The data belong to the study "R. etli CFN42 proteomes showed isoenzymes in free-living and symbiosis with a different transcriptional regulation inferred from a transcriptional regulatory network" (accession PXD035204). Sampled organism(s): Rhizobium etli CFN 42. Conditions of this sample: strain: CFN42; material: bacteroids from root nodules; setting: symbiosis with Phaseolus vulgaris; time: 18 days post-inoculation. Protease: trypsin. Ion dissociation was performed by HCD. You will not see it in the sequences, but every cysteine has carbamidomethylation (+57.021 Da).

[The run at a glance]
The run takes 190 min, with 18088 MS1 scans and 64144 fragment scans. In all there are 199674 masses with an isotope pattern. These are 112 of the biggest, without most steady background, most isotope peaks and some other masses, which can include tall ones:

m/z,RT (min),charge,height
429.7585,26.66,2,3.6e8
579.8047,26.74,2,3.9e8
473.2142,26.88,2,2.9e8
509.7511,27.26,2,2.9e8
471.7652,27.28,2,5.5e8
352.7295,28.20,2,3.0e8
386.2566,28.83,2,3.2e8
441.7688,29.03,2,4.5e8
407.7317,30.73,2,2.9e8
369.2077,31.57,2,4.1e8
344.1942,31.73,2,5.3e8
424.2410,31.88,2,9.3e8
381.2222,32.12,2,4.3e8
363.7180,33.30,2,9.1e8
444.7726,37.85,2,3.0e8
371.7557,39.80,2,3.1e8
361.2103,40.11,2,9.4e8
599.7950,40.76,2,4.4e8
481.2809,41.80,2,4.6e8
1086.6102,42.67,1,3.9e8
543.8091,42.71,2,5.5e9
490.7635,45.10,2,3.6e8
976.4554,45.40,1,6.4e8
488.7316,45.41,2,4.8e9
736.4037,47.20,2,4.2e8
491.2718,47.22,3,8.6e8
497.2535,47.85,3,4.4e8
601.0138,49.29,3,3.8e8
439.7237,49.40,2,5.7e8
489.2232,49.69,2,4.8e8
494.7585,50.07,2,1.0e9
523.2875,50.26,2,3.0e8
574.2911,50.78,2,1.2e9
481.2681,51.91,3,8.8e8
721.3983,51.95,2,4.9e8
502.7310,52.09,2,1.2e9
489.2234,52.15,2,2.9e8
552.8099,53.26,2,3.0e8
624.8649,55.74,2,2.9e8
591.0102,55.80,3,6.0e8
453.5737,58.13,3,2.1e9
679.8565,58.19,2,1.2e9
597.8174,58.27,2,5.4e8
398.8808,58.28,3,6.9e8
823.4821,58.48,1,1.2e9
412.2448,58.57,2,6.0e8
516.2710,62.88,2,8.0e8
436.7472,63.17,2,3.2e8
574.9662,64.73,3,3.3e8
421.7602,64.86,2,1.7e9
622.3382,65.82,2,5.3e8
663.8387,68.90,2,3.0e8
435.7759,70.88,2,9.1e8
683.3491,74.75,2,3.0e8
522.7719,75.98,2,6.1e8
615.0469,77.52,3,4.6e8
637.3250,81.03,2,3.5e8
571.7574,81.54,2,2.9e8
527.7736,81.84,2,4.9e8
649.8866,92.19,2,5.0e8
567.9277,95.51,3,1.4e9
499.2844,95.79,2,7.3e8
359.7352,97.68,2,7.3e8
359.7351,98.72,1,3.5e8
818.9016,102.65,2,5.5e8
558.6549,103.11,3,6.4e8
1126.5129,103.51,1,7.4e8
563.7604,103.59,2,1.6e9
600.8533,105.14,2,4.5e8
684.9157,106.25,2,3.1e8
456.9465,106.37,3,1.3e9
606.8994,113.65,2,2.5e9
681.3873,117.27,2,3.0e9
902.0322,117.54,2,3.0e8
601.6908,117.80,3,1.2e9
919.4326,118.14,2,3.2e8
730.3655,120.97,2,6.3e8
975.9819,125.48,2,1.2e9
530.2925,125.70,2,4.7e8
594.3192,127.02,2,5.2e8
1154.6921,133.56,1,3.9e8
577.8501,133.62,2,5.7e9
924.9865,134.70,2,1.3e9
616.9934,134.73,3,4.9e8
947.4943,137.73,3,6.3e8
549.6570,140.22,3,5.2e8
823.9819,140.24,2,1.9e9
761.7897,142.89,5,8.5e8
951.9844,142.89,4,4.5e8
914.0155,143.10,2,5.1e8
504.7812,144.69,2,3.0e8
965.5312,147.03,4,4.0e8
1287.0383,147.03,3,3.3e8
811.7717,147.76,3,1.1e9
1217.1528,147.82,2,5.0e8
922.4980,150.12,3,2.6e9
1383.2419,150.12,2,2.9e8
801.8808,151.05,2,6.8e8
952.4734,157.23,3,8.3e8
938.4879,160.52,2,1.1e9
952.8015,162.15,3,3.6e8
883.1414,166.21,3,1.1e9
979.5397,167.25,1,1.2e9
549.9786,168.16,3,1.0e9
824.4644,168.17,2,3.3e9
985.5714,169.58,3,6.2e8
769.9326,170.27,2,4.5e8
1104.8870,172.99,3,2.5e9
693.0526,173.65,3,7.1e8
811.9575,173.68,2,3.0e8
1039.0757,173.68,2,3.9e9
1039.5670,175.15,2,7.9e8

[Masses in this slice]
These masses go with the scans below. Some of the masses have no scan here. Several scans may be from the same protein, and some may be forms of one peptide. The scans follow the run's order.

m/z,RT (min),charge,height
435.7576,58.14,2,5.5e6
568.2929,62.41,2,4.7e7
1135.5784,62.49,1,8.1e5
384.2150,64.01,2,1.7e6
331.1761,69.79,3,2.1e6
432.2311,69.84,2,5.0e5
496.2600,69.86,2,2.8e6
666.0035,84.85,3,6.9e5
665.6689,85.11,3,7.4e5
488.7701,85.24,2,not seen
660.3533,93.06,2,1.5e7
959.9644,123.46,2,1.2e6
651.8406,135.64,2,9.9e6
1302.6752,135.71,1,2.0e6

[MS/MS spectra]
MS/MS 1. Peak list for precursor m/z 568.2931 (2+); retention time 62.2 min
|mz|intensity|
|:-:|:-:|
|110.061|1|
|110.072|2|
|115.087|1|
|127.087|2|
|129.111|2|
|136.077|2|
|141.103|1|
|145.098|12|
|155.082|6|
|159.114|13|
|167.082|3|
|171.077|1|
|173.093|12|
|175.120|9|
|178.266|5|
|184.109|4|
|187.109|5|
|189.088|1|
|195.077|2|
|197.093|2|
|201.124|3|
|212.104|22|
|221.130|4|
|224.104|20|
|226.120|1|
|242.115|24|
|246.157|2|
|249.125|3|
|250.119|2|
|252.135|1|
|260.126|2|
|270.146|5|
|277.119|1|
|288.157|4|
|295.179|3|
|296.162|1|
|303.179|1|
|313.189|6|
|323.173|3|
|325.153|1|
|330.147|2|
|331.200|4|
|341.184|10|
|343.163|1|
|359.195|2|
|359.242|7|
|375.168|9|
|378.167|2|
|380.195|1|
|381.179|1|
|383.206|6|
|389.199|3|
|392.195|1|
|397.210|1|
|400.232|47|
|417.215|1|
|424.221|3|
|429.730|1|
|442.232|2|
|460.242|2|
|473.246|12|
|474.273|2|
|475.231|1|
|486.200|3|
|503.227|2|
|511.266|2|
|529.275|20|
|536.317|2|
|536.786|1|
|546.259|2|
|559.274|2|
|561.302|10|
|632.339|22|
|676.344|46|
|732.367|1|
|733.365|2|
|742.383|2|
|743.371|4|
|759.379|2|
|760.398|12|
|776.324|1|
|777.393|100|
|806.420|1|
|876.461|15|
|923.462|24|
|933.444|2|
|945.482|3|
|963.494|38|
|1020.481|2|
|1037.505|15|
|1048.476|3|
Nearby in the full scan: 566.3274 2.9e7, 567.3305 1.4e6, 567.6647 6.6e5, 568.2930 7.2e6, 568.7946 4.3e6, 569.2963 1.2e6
Best candidate: ATSVTFEPGAR
Estimated confidence: 99%
Peak labels: a2 at 145.098, b2-H2O at 155.082, internal SV-CO at 159.114, internal TS-H2O at 171.077, b2 at 173.093, y1 at 175.120, internal SV at 187.109, internal TS at 189.088, internal VT at 201.124, internal TF-CO at 221.130, internal PGA at 226.120, b3-H2O at 242.115, y2 at 246.157, internal TF at 249.125, b3 at 260.126, internal TSV-H2O at 270.146, internal FE at 277.119, internal TSV at 288.157, y3 at 303.179, a4 at 331.200, b4-H2O at 341.184, b4 at 359.195, internal TFE at 378.167, y7-H2O(2+) at 380.195, y4-NH3 at 383.206, y7(2+) at 389.199, y4 at 400.232, y8-H2O(2+) at 429.730, b5-H2O at 442.232, b5 at 460.242, y9-H2O(2+) at 473.246, y5-H2O at 511.266, y5 at 529.275, y6 at 676.344, y7-H2O at 759.379, y7 at 777.393, y8 at 876.461, y9-H2O at 945.482, y9 at 963.494

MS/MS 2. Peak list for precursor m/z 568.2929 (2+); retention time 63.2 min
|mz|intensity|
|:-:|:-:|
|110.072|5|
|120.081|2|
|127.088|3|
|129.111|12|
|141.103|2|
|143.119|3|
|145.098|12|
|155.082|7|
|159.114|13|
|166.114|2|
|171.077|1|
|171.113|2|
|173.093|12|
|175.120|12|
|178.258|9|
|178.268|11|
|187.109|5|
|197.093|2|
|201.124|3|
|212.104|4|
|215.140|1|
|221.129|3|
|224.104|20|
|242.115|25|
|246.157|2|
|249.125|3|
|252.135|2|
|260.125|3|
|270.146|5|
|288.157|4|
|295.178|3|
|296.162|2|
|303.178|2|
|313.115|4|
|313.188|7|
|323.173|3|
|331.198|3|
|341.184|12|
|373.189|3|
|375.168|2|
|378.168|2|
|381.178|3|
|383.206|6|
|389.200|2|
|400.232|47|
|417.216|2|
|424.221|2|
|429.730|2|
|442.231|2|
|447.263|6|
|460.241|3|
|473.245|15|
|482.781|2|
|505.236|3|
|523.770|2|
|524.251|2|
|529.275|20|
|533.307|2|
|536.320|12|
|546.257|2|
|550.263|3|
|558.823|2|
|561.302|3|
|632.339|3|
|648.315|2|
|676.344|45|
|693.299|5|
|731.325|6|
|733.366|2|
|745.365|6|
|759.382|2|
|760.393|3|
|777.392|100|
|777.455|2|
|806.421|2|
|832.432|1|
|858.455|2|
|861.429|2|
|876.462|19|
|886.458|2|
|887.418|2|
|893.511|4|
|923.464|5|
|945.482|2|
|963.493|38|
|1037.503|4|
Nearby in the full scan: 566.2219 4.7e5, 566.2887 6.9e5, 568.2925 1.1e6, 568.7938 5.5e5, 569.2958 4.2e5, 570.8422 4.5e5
The same precursor as scan 1. The peaks in common include that scan's y3, y4, y5, y6, y7, y7(2+), y8 and y9.
Best candidate: ATSVTFEPGAR
Estimated confidence: 99%
Peak labels: imm F at 120.081, a2 at 145.098, b2-H2O at 155.082, internal SV-CO at 159.114, b2 at 173.093, y1 at 175.120, internal SV at 187.109, internal VT at 201.124, internal TF-CO at 221.129, b3-H2O at 242.115, y2 at 246.157, internal TF at 249.125, b3 at 260.125, internal TSV-H2O at 270.146, internal TSV at 288.157, y3 at 303.178, b4-H2O at 341.184, internal TFE at 378.168, y4-NH3 at 383.206, y7(2+) at 389.200, y4 at 400.232, y8-H2O(2+) at 429.730, b5-H2O at 442.231, b5 at 460.241, y9-H2O(2+) at 473.245, y10-H2O(2+) at 523.770, y5 at 529.275, y6 at 676.344, y7-H2O at 759.382, y7 at 777.392, y8-H2O at 858.455, y8 at 876.462, y9-H2O at 945.482, y9 at 963.493

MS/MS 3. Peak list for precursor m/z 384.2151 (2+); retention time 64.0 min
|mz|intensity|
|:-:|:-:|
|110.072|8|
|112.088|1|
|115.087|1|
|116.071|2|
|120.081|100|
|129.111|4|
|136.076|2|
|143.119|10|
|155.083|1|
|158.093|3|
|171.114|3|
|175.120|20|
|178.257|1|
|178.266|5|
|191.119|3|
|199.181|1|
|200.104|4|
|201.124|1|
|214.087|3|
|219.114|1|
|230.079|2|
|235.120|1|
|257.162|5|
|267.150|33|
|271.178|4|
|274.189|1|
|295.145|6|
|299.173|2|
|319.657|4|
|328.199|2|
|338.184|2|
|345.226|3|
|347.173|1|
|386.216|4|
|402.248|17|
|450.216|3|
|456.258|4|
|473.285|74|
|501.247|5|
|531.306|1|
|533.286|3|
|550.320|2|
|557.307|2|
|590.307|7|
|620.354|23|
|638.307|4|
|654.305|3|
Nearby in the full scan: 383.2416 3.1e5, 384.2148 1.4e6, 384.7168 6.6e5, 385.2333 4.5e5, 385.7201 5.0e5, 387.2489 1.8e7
Best candidate: FFAGAVR
Estimated confidence: 99%
Peak labels: imm R-NH3 at 112.088, imm F at 120.081, internal AV-CO at 143.119, y1-NH3 at 158.093, internal AV at 171.114, y1 at 175.120, internal FA-CO at 191.119, internal AGA at 200.104, internal FA at 219.114, y2-NH3 at 257.162, a2 at 267.150, y2 at 274.189, b2 at 295.145, internal AGAV at 299.173, y3-NH3 at 328.199, a3 at 338.184, y3 at 345.226, internal FAGA at 347.173, y4 at 402.248, y5-NH3 at 456.258, y5 at 473.285, y6 at 620.354

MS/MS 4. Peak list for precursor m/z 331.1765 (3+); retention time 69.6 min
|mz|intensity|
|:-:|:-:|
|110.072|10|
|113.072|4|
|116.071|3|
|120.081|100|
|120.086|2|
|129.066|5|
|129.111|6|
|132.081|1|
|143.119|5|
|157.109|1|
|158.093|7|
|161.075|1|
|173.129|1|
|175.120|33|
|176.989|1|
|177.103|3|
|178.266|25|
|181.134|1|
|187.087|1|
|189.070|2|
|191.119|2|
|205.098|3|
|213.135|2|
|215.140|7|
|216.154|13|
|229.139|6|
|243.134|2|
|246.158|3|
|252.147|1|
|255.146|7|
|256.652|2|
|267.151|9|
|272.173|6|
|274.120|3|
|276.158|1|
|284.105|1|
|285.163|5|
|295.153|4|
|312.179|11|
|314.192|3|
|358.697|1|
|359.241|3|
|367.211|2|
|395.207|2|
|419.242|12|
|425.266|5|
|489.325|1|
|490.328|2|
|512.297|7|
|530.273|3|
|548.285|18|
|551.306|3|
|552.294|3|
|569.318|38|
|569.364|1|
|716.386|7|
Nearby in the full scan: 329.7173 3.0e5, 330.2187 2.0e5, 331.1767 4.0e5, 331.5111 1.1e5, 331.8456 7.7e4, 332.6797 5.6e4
Best candidate: GAFFGSLHR
Estimated confidence: 99%
Peak labels: imm H at 110.072, imm F at 120.081, b2 at 129.066, y1-H2O at 157.109, y1-NH3 at 158.093, y1 at 175.120, internal FG-CO at 177.103, internal FG at 205.098, y3(2+) at 213.135, y4(2+) at 256.652, y5-H2O(2+) at 276.158, y5(2+) at 285.163, y2-NH3 at 295.153, y2 at 312.179, y6(2+) at 358.697, internal GSLH at 395.207, y3 at 425.266, y4 at 512.297, y5-H2O at 551.306, y5-NH3 at 552.294, y5 at 569.318, y6 at 716.386

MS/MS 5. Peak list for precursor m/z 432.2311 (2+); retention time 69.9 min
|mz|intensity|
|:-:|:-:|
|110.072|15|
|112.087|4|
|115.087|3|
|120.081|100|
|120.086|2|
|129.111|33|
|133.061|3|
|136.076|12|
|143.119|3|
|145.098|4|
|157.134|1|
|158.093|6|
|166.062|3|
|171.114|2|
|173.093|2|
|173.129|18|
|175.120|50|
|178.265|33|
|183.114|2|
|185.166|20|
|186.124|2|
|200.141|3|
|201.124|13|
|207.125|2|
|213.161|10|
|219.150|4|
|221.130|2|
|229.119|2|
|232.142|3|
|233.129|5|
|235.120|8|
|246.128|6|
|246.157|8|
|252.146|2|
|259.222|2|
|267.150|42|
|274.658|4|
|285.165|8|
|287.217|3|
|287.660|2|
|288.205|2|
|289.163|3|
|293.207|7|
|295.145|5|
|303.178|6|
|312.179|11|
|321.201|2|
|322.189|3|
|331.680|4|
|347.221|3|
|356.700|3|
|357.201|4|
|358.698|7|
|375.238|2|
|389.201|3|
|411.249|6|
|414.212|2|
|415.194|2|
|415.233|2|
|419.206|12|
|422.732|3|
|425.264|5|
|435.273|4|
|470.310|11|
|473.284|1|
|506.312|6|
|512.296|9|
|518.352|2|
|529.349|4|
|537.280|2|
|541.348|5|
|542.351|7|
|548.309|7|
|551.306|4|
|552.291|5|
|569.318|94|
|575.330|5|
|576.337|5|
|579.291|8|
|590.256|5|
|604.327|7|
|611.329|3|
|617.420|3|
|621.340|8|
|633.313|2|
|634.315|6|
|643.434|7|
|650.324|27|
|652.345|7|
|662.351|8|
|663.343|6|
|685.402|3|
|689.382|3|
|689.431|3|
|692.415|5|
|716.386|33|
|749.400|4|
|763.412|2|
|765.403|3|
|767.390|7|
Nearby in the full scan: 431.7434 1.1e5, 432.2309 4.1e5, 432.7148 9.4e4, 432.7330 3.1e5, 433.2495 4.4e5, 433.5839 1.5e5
Relative to scan 4, this peptide measures about 128.06 Da lighter. The peaks in common include that scan's y1, y2, y3, y4, y5, y5(2+), y6 and y6(2+).
Best candidate: FFGSLHR
Estimated confidence: 99%
Peak labels: imm H at 110.072, imm R-NH3 at 112.087, imm F at 120.081, y1-NH3 at 158.093, internal SL-CO at 173.129, y1 at 175.120, internal SL-H2O at 183.114, internal SL at 201.124, a2 at 267.150, y5(2+) at 285.165, b2 at 295.145, y2 at 312.179, y6(2+) at 358.698, y3 at 425.264, y4 at 512.296, y5-H2O at 551.306, y5 at 569.318, y6 at 716.386

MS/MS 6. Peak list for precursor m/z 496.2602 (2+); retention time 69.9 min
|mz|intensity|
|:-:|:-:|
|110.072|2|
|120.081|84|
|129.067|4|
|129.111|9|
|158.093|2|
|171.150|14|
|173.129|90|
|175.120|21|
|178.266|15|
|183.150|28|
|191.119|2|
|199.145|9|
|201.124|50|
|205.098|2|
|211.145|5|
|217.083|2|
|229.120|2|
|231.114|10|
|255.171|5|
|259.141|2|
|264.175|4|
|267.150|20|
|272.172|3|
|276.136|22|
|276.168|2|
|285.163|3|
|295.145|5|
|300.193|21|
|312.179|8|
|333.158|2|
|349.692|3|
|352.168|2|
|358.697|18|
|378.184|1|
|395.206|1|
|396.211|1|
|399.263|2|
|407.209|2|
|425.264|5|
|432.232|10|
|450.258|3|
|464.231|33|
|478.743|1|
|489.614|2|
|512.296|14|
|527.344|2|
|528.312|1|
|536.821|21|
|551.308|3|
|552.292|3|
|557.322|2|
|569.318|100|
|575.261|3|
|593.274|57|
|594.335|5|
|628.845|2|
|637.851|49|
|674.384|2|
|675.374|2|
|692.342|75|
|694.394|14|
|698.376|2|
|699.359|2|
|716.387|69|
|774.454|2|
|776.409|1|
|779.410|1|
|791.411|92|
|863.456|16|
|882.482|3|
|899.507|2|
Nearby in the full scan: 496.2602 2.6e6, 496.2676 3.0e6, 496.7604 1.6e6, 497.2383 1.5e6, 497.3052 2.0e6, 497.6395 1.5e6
The same neutral mass as scan 4, at another charge and at about the same time. Recurring here: that scan's y1, y2, y3, y4, y5, y5(2+), y6 and y6(2+).
Best candidate: GAFFGSLHR
Estimated confidence: 99%
Peak labels: imm H at 110.072, imm F at 120.081, b2 at 129.067, y1-NH3 at 158.093, y1 at 175.120, b3 at 276.136, y5(2+) at 285.163, y2 at 312.179, y6-H2O(2+) at 349.692, internal FFG at 352.168, y6(2+) at 358.697, internal GSLH at 395.206, y3 at 425.264, y7(2+) at 432.232, y4 at 512.296, y5-H2O at 551.308, y5-NH3 at 552.292, y5 at 569.318, y6-H2O at 698.376, y6-NH3 at 699.359, y6 at 716.387, y7 at 863.456
Looks chimeric with: SIVVEGMTR (2+), giving b2 at 201.124, y2 at 276.168, b3 at 300.193, b4 at 399.263, y3 at 407.209, y4 at 464.231, y5 at 593.274, y6 at 692.342, y7 at 791.411

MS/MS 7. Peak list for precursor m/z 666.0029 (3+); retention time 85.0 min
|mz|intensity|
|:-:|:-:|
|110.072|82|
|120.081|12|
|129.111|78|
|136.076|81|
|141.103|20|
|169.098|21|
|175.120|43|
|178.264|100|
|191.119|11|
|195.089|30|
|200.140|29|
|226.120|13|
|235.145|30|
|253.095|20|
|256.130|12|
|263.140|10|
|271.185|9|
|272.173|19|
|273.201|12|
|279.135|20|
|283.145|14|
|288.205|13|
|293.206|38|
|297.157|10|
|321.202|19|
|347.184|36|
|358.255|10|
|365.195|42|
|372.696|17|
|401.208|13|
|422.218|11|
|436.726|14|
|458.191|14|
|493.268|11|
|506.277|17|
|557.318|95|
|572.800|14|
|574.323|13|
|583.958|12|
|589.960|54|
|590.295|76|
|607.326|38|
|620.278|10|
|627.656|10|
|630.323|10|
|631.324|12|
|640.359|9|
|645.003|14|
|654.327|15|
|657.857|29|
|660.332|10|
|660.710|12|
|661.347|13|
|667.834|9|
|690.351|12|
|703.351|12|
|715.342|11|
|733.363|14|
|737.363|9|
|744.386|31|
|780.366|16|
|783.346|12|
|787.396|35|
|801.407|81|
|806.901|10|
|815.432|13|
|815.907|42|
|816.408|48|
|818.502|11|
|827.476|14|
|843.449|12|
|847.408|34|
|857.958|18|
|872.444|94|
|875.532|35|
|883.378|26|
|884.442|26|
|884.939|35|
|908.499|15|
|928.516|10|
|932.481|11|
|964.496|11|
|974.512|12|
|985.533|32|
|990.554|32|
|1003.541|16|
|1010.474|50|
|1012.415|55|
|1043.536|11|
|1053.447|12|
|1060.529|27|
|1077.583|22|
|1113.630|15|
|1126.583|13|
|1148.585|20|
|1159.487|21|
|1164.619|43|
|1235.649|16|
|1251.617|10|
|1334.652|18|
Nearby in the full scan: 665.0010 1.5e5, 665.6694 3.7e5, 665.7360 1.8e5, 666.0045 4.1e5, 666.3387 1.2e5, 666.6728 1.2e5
Best candidate: NLHGPAAGEYLAGHTSMIR at M+1
Estimated confidence: 99%
Peak labels: imm H at 110.072, imm Y at 136.076, internal PA-CO at 141.103, internal PA at 169.098, y1 at 175.120, internal HG at 195.089, a2 at 200.140, internal GPA at 226.120, y2 at 288.205, internal GPAA at 297.157, b3-H2O at 347.184, b3 at 365.195, y6(2+) at 372.696, y7(2+) at 401.208, b4 at 422.218, y8(2+) at 436.726, y9(2+) at 493.268, y4 at 506.277, y17(3+) at 589.960, y17(3+)+i at 590.295, y5 at 607.326, y18(3+) at 627.656, y11-H2O(2+) at 630.323, b7 at 661.347, y12(2+) at 667.834, y13(2+) at 703.351, y6 at 744.386, b16-NH3(2+) at 780.366, y15(2+) at 787.396, y7 at 801.407, y16-H2O(2+) at 806.901, y16(2+) at 815.907, y16(2+)+i at 816.408, b9 at 847.408, y8 at 872.444, y17(2+) at 884.442, y17(2+)+i at 884.939, y9 at 985.533, b10 at 1010.474, y10 at 1148.585, b13 at 1251.617, y12 at 1334.652

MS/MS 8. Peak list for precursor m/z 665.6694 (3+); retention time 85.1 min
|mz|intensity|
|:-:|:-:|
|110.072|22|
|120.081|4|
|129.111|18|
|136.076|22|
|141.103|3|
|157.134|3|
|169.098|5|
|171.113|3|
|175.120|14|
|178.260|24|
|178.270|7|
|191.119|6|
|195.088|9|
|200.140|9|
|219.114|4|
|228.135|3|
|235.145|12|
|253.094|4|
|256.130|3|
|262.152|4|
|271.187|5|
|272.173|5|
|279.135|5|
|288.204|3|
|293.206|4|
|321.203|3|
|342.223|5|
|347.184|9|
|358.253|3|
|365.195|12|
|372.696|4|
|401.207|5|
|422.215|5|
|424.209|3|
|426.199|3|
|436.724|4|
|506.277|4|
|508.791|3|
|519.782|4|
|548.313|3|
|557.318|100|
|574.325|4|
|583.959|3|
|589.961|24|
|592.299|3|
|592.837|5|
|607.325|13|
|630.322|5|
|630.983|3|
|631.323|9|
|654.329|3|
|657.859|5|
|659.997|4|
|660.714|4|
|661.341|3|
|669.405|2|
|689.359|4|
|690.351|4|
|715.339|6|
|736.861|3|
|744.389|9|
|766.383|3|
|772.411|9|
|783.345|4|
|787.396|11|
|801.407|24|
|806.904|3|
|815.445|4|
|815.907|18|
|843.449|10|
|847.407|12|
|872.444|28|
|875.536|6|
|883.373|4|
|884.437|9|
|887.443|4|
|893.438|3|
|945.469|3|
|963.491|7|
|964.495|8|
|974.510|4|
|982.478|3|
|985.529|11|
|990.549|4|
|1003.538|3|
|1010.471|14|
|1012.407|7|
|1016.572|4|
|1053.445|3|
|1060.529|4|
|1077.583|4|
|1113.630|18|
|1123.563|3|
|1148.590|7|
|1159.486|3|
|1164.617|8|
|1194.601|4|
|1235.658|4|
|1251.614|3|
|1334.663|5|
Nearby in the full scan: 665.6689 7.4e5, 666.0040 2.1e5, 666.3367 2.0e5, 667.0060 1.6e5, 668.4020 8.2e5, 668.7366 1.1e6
Best candidate: NLHGPAAGEYLAGHTSMIR
Estimated confidence: 99%
Peak labels: imm H at 110.072, imm Y at 136.076, y1 at 175.120, a2 at 200.140, b2 at 228.135, y2 at 288.204, b3-H2O at 347.184, b3 at 365.195, y6(2+) at 372.696, y7(2+) at 401.207, b4 at 422.215, b9(2+) at 424.209, internal PAAGE at 426.199, y8(2+) at 436.724, y4 at 506.277, y17(3+) at 589.961, y5 at 607.325, y11-H2O(2+) at 630.322, precursor-NH3(3+) at 659.997, b7 at 661.341, y6 at 744.389, y15(2+) at 787.396, y7 at 801.407, y16-H2O(2+) at 806.904, y16(2+) at 815.907, b9 at 847.407, y8 at 872.444, y17(2+) at 884.437, a10 at 982.478, y9 at 985.529, b10 at 1010.471, b11 at 1123.563, y10 at 1148.590, b12 at 1194.601, b13 at 1251.614, y12 at 1334.663

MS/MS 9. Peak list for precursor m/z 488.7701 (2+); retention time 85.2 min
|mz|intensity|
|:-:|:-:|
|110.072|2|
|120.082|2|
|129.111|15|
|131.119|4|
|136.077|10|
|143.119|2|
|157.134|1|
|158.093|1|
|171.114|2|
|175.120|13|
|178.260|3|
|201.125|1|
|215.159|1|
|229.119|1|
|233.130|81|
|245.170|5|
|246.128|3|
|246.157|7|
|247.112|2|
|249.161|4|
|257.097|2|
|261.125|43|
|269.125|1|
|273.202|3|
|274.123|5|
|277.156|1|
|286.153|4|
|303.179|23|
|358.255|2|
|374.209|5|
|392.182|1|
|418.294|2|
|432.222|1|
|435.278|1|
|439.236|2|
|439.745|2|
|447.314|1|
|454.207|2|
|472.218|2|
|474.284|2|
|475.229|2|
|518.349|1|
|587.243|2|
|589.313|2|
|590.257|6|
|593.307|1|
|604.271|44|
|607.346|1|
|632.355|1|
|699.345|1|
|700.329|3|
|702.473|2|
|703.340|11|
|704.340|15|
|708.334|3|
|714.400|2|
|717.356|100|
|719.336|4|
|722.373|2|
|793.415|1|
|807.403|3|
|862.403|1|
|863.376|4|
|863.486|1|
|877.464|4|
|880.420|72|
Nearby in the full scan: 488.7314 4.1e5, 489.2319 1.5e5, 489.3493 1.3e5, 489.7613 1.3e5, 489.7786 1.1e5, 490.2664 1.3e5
Best candidate: not identified

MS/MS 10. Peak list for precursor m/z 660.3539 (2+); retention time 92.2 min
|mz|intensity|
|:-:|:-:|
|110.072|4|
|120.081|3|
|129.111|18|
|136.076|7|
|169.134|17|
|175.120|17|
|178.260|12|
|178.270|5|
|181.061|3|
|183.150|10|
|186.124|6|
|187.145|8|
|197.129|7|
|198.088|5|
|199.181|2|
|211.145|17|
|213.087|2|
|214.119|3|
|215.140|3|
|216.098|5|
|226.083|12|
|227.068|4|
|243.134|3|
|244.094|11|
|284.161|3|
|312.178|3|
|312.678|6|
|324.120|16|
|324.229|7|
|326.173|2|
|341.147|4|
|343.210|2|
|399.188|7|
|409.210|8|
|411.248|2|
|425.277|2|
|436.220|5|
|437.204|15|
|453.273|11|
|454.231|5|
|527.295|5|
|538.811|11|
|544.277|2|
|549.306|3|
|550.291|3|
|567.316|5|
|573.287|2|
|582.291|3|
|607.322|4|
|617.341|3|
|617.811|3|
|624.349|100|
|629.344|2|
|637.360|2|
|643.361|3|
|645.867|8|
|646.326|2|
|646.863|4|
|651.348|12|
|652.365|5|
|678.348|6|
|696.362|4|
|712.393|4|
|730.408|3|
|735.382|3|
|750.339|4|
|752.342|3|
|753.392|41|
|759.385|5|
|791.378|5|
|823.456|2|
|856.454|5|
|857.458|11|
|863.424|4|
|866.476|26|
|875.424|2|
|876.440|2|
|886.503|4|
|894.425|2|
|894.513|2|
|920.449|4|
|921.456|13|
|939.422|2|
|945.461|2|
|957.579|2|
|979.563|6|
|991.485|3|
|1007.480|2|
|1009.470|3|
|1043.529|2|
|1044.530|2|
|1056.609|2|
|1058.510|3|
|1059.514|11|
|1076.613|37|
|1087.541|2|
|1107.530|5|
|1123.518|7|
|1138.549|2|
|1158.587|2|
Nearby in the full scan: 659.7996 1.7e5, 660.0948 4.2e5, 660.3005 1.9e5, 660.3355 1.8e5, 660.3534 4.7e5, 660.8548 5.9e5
Best candidate: QDPLIEPPSPAR
Estimated confidence: 99%
Peak labels: y1 at 175.120, internal PL-CO at 183.150, internal PL at 211.145, internal DP at 213.087, internal IE-CO at 215.140, a2 at 216.098, b2-H2O at 226.083, b2-NH3 at 227.068, internal IE at 243.134, b2 at 244.094, y6(2+) at 312.678, b3-NH3 at 324.120, internal PLI at 324.229, internal DPL at 326.173, b3 at 341.147, y3 at 343.210, b4-H2O at 436.220, b4-NH3 at 437.204, internal PLIE at 453.273, b4 at 454.231, y5 at 527.295, y10(2+) at 538.811, b5-H2O at 549.306, b5-NH3 at 550.291, b5 at 567.316, y6-NH3 at 607.322, y6 at 624.349, precursor-H2O(2+) at 651.348, b6-H2O at 678.348, b6 at 696.362, y7-H2O at 735.382, y7 at 753.392, y8 at 866.476, y9 at 979.563, y10 at 1076.613

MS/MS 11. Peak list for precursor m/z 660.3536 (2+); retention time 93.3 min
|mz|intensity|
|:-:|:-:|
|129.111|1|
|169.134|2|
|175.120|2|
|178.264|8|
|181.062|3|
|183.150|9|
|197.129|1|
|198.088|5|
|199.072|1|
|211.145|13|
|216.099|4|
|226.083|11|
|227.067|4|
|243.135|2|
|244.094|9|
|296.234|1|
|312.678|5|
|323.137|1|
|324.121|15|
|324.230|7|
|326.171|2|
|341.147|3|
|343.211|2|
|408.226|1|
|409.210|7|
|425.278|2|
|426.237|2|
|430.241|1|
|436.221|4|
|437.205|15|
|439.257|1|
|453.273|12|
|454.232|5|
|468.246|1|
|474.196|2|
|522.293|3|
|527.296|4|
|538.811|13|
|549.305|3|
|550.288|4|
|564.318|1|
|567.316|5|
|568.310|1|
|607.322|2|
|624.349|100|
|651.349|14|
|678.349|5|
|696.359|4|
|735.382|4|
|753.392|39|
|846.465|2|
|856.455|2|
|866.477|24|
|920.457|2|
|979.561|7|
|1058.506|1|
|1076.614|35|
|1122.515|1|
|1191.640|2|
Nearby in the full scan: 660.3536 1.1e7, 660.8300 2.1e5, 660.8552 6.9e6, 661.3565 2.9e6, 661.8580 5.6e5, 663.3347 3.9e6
The same precursor as scan 10. Recurring here: scan 10's y5, y6, y6(2+), y7, y8, y9, y10 and y10(2+).
Best candidate: QDPLIEPPSPAR
Estimated confidence: 99%
Peak labels: y1 at 175.120, internal PL-CO at 183.150, internal PL at 211.145, a2 at 216.099, b2-H2O at 226.083, b2-NH3 at 227.067, internal IE at 243.135, b2 at 244.094, y6(2+) at 312.678, b3-H2O at 323.137, b3-NH3 at 324.121, internal PLI at 324.230, internal DPL at 326.171, b3 at 341.147, y3 at 343.211, a4 at 426.237, y4 at 430.241, b4-H2O at 436.221, b4-NH3 at 437.205, internal DPLI at 439.257, internal PLIE at 453.273, b4 at 454.232, y5 at 527.296, y10(2+) at 538.811, b5-H2O at 549.305, b5-NH3 at 550.288, b5 at 567.316, y6-NH3 at 607.322, y6 at 624.349, precursor-H2O(2+) at 651.349, b6-H2O at 678.349, b6 at 696.359, y7-H2O at 735.382, y7 at 753.392, y8 at 866.477, y9 at 979.561, y10 at 1076.614, y11 at 1191.640

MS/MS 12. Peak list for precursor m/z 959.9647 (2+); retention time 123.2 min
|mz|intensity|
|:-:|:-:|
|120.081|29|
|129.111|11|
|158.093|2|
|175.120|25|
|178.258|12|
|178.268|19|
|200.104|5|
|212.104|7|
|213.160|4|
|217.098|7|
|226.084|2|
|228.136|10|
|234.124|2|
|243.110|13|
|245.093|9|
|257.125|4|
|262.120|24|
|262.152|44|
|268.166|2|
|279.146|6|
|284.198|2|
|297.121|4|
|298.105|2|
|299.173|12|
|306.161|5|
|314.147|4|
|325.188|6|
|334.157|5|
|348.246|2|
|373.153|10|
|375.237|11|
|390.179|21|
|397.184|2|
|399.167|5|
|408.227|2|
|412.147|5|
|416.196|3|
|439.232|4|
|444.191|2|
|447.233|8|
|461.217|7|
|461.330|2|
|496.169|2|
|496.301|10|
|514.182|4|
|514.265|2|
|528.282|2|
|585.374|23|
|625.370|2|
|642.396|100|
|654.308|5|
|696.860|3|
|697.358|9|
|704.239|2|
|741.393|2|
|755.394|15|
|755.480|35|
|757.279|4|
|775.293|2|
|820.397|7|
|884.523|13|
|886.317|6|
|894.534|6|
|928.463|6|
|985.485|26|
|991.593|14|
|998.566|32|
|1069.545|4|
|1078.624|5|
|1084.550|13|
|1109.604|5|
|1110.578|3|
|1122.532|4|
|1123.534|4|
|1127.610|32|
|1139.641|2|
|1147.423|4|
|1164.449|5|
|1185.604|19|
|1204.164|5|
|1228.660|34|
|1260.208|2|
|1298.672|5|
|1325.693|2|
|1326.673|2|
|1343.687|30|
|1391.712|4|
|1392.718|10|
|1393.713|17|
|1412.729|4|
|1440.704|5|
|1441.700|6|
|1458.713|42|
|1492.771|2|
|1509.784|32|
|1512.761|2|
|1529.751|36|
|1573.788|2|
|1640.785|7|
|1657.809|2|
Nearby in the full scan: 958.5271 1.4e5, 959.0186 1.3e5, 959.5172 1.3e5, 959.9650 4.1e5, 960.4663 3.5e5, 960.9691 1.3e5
Best candidate: FNQADDTENEIGPLISR
Estimated confidence: 99%
Peak labels: imm F at 120.081, y1-NH3 at 158.093, y1 at 175.120, internal QA at 200.104, a2 at 234.124, internal NQ at 243.110, b2-NH3 at 245.093, b2 at 262.120, y2 at 262.152, internal IGP at 268.166, internal NQA at 314.147, b3-NH3 at 373.153, y3 at 375.237, b3 at 390.179, b4-NH3 at 444.191, b4 at 461.217, y5 at 585.374, y6-NH3 at 625.370, y6 at 642.396, y7 at 755.480, b7-NH3 at 775.293, y15-H2O(2+) at 820.397, y8 at 884.523, y9 at 998.566, y10-H2O at 1109.604, y10-NH3 at 1110.578, y10 at 1127.610, b10-NH3 at 1147.423, b10 at 1164.449, y11 at 1228.660, y12 at 1343.687, y13-H2O at 1440.704, y13-H2O+i at 1441.700, y13 at 1458.713, y14 at 1529.751, y15-NH3 at 1640.785, y15 at 1657.809

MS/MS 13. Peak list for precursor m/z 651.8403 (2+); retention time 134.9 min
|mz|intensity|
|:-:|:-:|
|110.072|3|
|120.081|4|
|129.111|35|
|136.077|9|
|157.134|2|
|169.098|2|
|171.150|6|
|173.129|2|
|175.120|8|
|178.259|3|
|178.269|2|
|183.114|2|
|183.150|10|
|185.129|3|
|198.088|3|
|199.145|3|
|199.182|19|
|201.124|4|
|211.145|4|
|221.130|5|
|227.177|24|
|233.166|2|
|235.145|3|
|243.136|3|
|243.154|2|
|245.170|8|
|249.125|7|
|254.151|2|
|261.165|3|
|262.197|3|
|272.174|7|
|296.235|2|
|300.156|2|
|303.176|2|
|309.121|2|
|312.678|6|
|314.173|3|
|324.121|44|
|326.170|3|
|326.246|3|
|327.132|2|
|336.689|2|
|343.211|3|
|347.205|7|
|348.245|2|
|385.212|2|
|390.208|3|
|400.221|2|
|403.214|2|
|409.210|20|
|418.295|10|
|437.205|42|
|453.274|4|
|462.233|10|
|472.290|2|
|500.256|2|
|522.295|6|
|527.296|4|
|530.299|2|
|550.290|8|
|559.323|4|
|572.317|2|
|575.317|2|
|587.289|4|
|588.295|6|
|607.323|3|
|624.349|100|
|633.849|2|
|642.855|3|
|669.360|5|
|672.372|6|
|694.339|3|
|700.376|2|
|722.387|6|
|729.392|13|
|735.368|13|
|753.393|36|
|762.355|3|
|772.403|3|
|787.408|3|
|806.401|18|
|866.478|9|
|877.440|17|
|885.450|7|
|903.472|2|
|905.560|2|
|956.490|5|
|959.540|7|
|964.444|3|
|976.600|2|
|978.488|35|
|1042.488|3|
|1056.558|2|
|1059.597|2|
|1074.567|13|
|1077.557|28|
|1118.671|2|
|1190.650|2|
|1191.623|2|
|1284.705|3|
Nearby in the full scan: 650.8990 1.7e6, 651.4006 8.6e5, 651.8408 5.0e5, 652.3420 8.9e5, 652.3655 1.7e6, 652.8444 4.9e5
Relative to scan 11, this peptide measures about 17.03 Da lighter. Shared peaks include that scan's y1, y3, y5, y6, y6(2+), y7 and y8. Shifted by that mass: scan 11's b3 to 324.121, b4 to 437.205, b5 to 550.290.
Best candidate: (pyro)-QDPLIEPPSPAR
Estimated confidence: 99%
Peak labels: y1 at 175.120, y6(2+) at 312.678, b3 at 324.121, internal DPL at 326.170, y3 at 343.211, a4 at 409.210, b4 at 437.205, internal PLIE at 453.274, a5 at 522.295, y5 at 527.296, y10-NH3(2+) at 530.299, b5 at 550.290, y6-NH3 at 607.323, y6 at 624.349, y7 at 753.393, y8 at 866.478, y10-NH3 at 1059.597

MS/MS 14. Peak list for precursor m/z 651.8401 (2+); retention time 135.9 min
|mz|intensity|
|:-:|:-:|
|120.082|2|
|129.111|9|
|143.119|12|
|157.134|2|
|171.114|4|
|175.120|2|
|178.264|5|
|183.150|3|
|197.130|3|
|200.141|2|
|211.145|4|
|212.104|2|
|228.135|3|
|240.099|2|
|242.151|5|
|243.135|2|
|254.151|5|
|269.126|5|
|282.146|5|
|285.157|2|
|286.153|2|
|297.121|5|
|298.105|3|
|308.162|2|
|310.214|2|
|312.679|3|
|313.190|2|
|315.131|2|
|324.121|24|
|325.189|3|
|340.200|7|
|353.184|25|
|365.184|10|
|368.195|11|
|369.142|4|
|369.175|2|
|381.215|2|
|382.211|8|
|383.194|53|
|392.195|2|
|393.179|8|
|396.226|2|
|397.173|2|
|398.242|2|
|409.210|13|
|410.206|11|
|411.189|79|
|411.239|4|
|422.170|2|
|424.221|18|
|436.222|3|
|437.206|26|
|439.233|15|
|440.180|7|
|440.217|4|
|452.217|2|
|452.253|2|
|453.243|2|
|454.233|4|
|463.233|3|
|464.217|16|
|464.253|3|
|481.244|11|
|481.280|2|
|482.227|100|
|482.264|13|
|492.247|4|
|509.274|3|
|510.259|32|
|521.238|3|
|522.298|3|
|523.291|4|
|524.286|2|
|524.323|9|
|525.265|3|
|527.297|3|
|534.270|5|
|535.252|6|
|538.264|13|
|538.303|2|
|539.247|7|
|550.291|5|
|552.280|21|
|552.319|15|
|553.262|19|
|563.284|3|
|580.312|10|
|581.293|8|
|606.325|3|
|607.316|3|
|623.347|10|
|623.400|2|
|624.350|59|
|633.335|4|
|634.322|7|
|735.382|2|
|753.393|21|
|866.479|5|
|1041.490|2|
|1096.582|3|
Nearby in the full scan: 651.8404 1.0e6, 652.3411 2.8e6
Same precursor as scan 13. The peaks in common include scan 13's b4, b5, y1, y5, y6, y6(2+), y7 and y8.
Best candidate: (pyro)-QDPLIEPPSPAR
Estimated confidence: 99%
Peak labels: y1 at 175.120, internal PPS at 282.146, y6(2+) at 312.679, b3 at 324.121, internal PSPA at 353.184, y7-H2O(2+) at 368.195, a4 at 409.210, internal EPPS at 411.189, b4 at 437.206, y9-H2O(2+) at 481.280, a5 at 522.298, y5 at 527.297, b5 at 550.291, y6 at 624.350, y7-H2O at 735.382, y7 at 753.393, y8 at 866.479

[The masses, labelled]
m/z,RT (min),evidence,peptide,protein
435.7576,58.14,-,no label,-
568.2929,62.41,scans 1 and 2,ATSVTFEPGAR,Hypothetical conserved protein (Q2K9U0)
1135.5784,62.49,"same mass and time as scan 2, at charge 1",ATSVTFEPGAR,Hypothetical conserved protein (Q2K9U0)
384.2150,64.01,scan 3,FFAGAVR,Probable betaine-aldehyde dehydrogenase protein (Q2K417)
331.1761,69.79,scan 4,GAFFGSLHR,Hypothetical conserved protein (Q2KA63)
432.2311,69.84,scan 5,FFGSLHR,Hypothetical conserved protein (Q2KA63)
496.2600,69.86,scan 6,GAFFGSLHR,Hypothetical conserved protein (Q2KA63)
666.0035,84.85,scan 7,NLHGPAAGEYLAGHTSMIR at M+1,Probable betaine-aldehyde dehydrogenase protein (Q2K417)
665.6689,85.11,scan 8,NLHGPAAGEYLAGHTSMIR,Probable betaine-aldehyde dehydrogenase protein (Q2K417)
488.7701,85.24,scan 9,no label,-
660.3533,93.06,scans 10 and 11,QDPLIEPPSPAR,Hypothetical conserved protein (Q2K9U0)
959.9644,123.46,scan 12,FNQADDTENEIGPLISR,Probable betaine-aldehyde dehydrogenase protein (Q2K417)
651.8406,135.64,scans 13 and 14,(pyro)-QDPLIEPPSPAR,Hypothetical conserved protein (Q2K9U0)
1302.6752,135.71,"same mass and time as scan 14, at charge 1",(pyro)-QDPLIEPPSPAR,Hypothetical conserved protein (Q2K9U0)

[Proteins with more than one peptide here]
- Scans 1, 2, 10, 11, 13 and 14: 2 peptides of Hypothetical conserved protein (RHE_CH01594, Q2K9U0). These scans cover residues 44-55 and 58-68 of its 152 residues.
- Scans 3, 7, 8 and 12: 3 peptides of Probable betaine-aldehyde dehydrogenase protein (RHE_CH03664, Q2K417). These scans cover residues 110-135 and 309-325 of its 475 residues.
- Scans 4, 5 and 6: 2 peptides of Hypothetical conserved protein (RHE_CH01470, Q2KA63). These scans cover residues 36-44 of its 169 residues.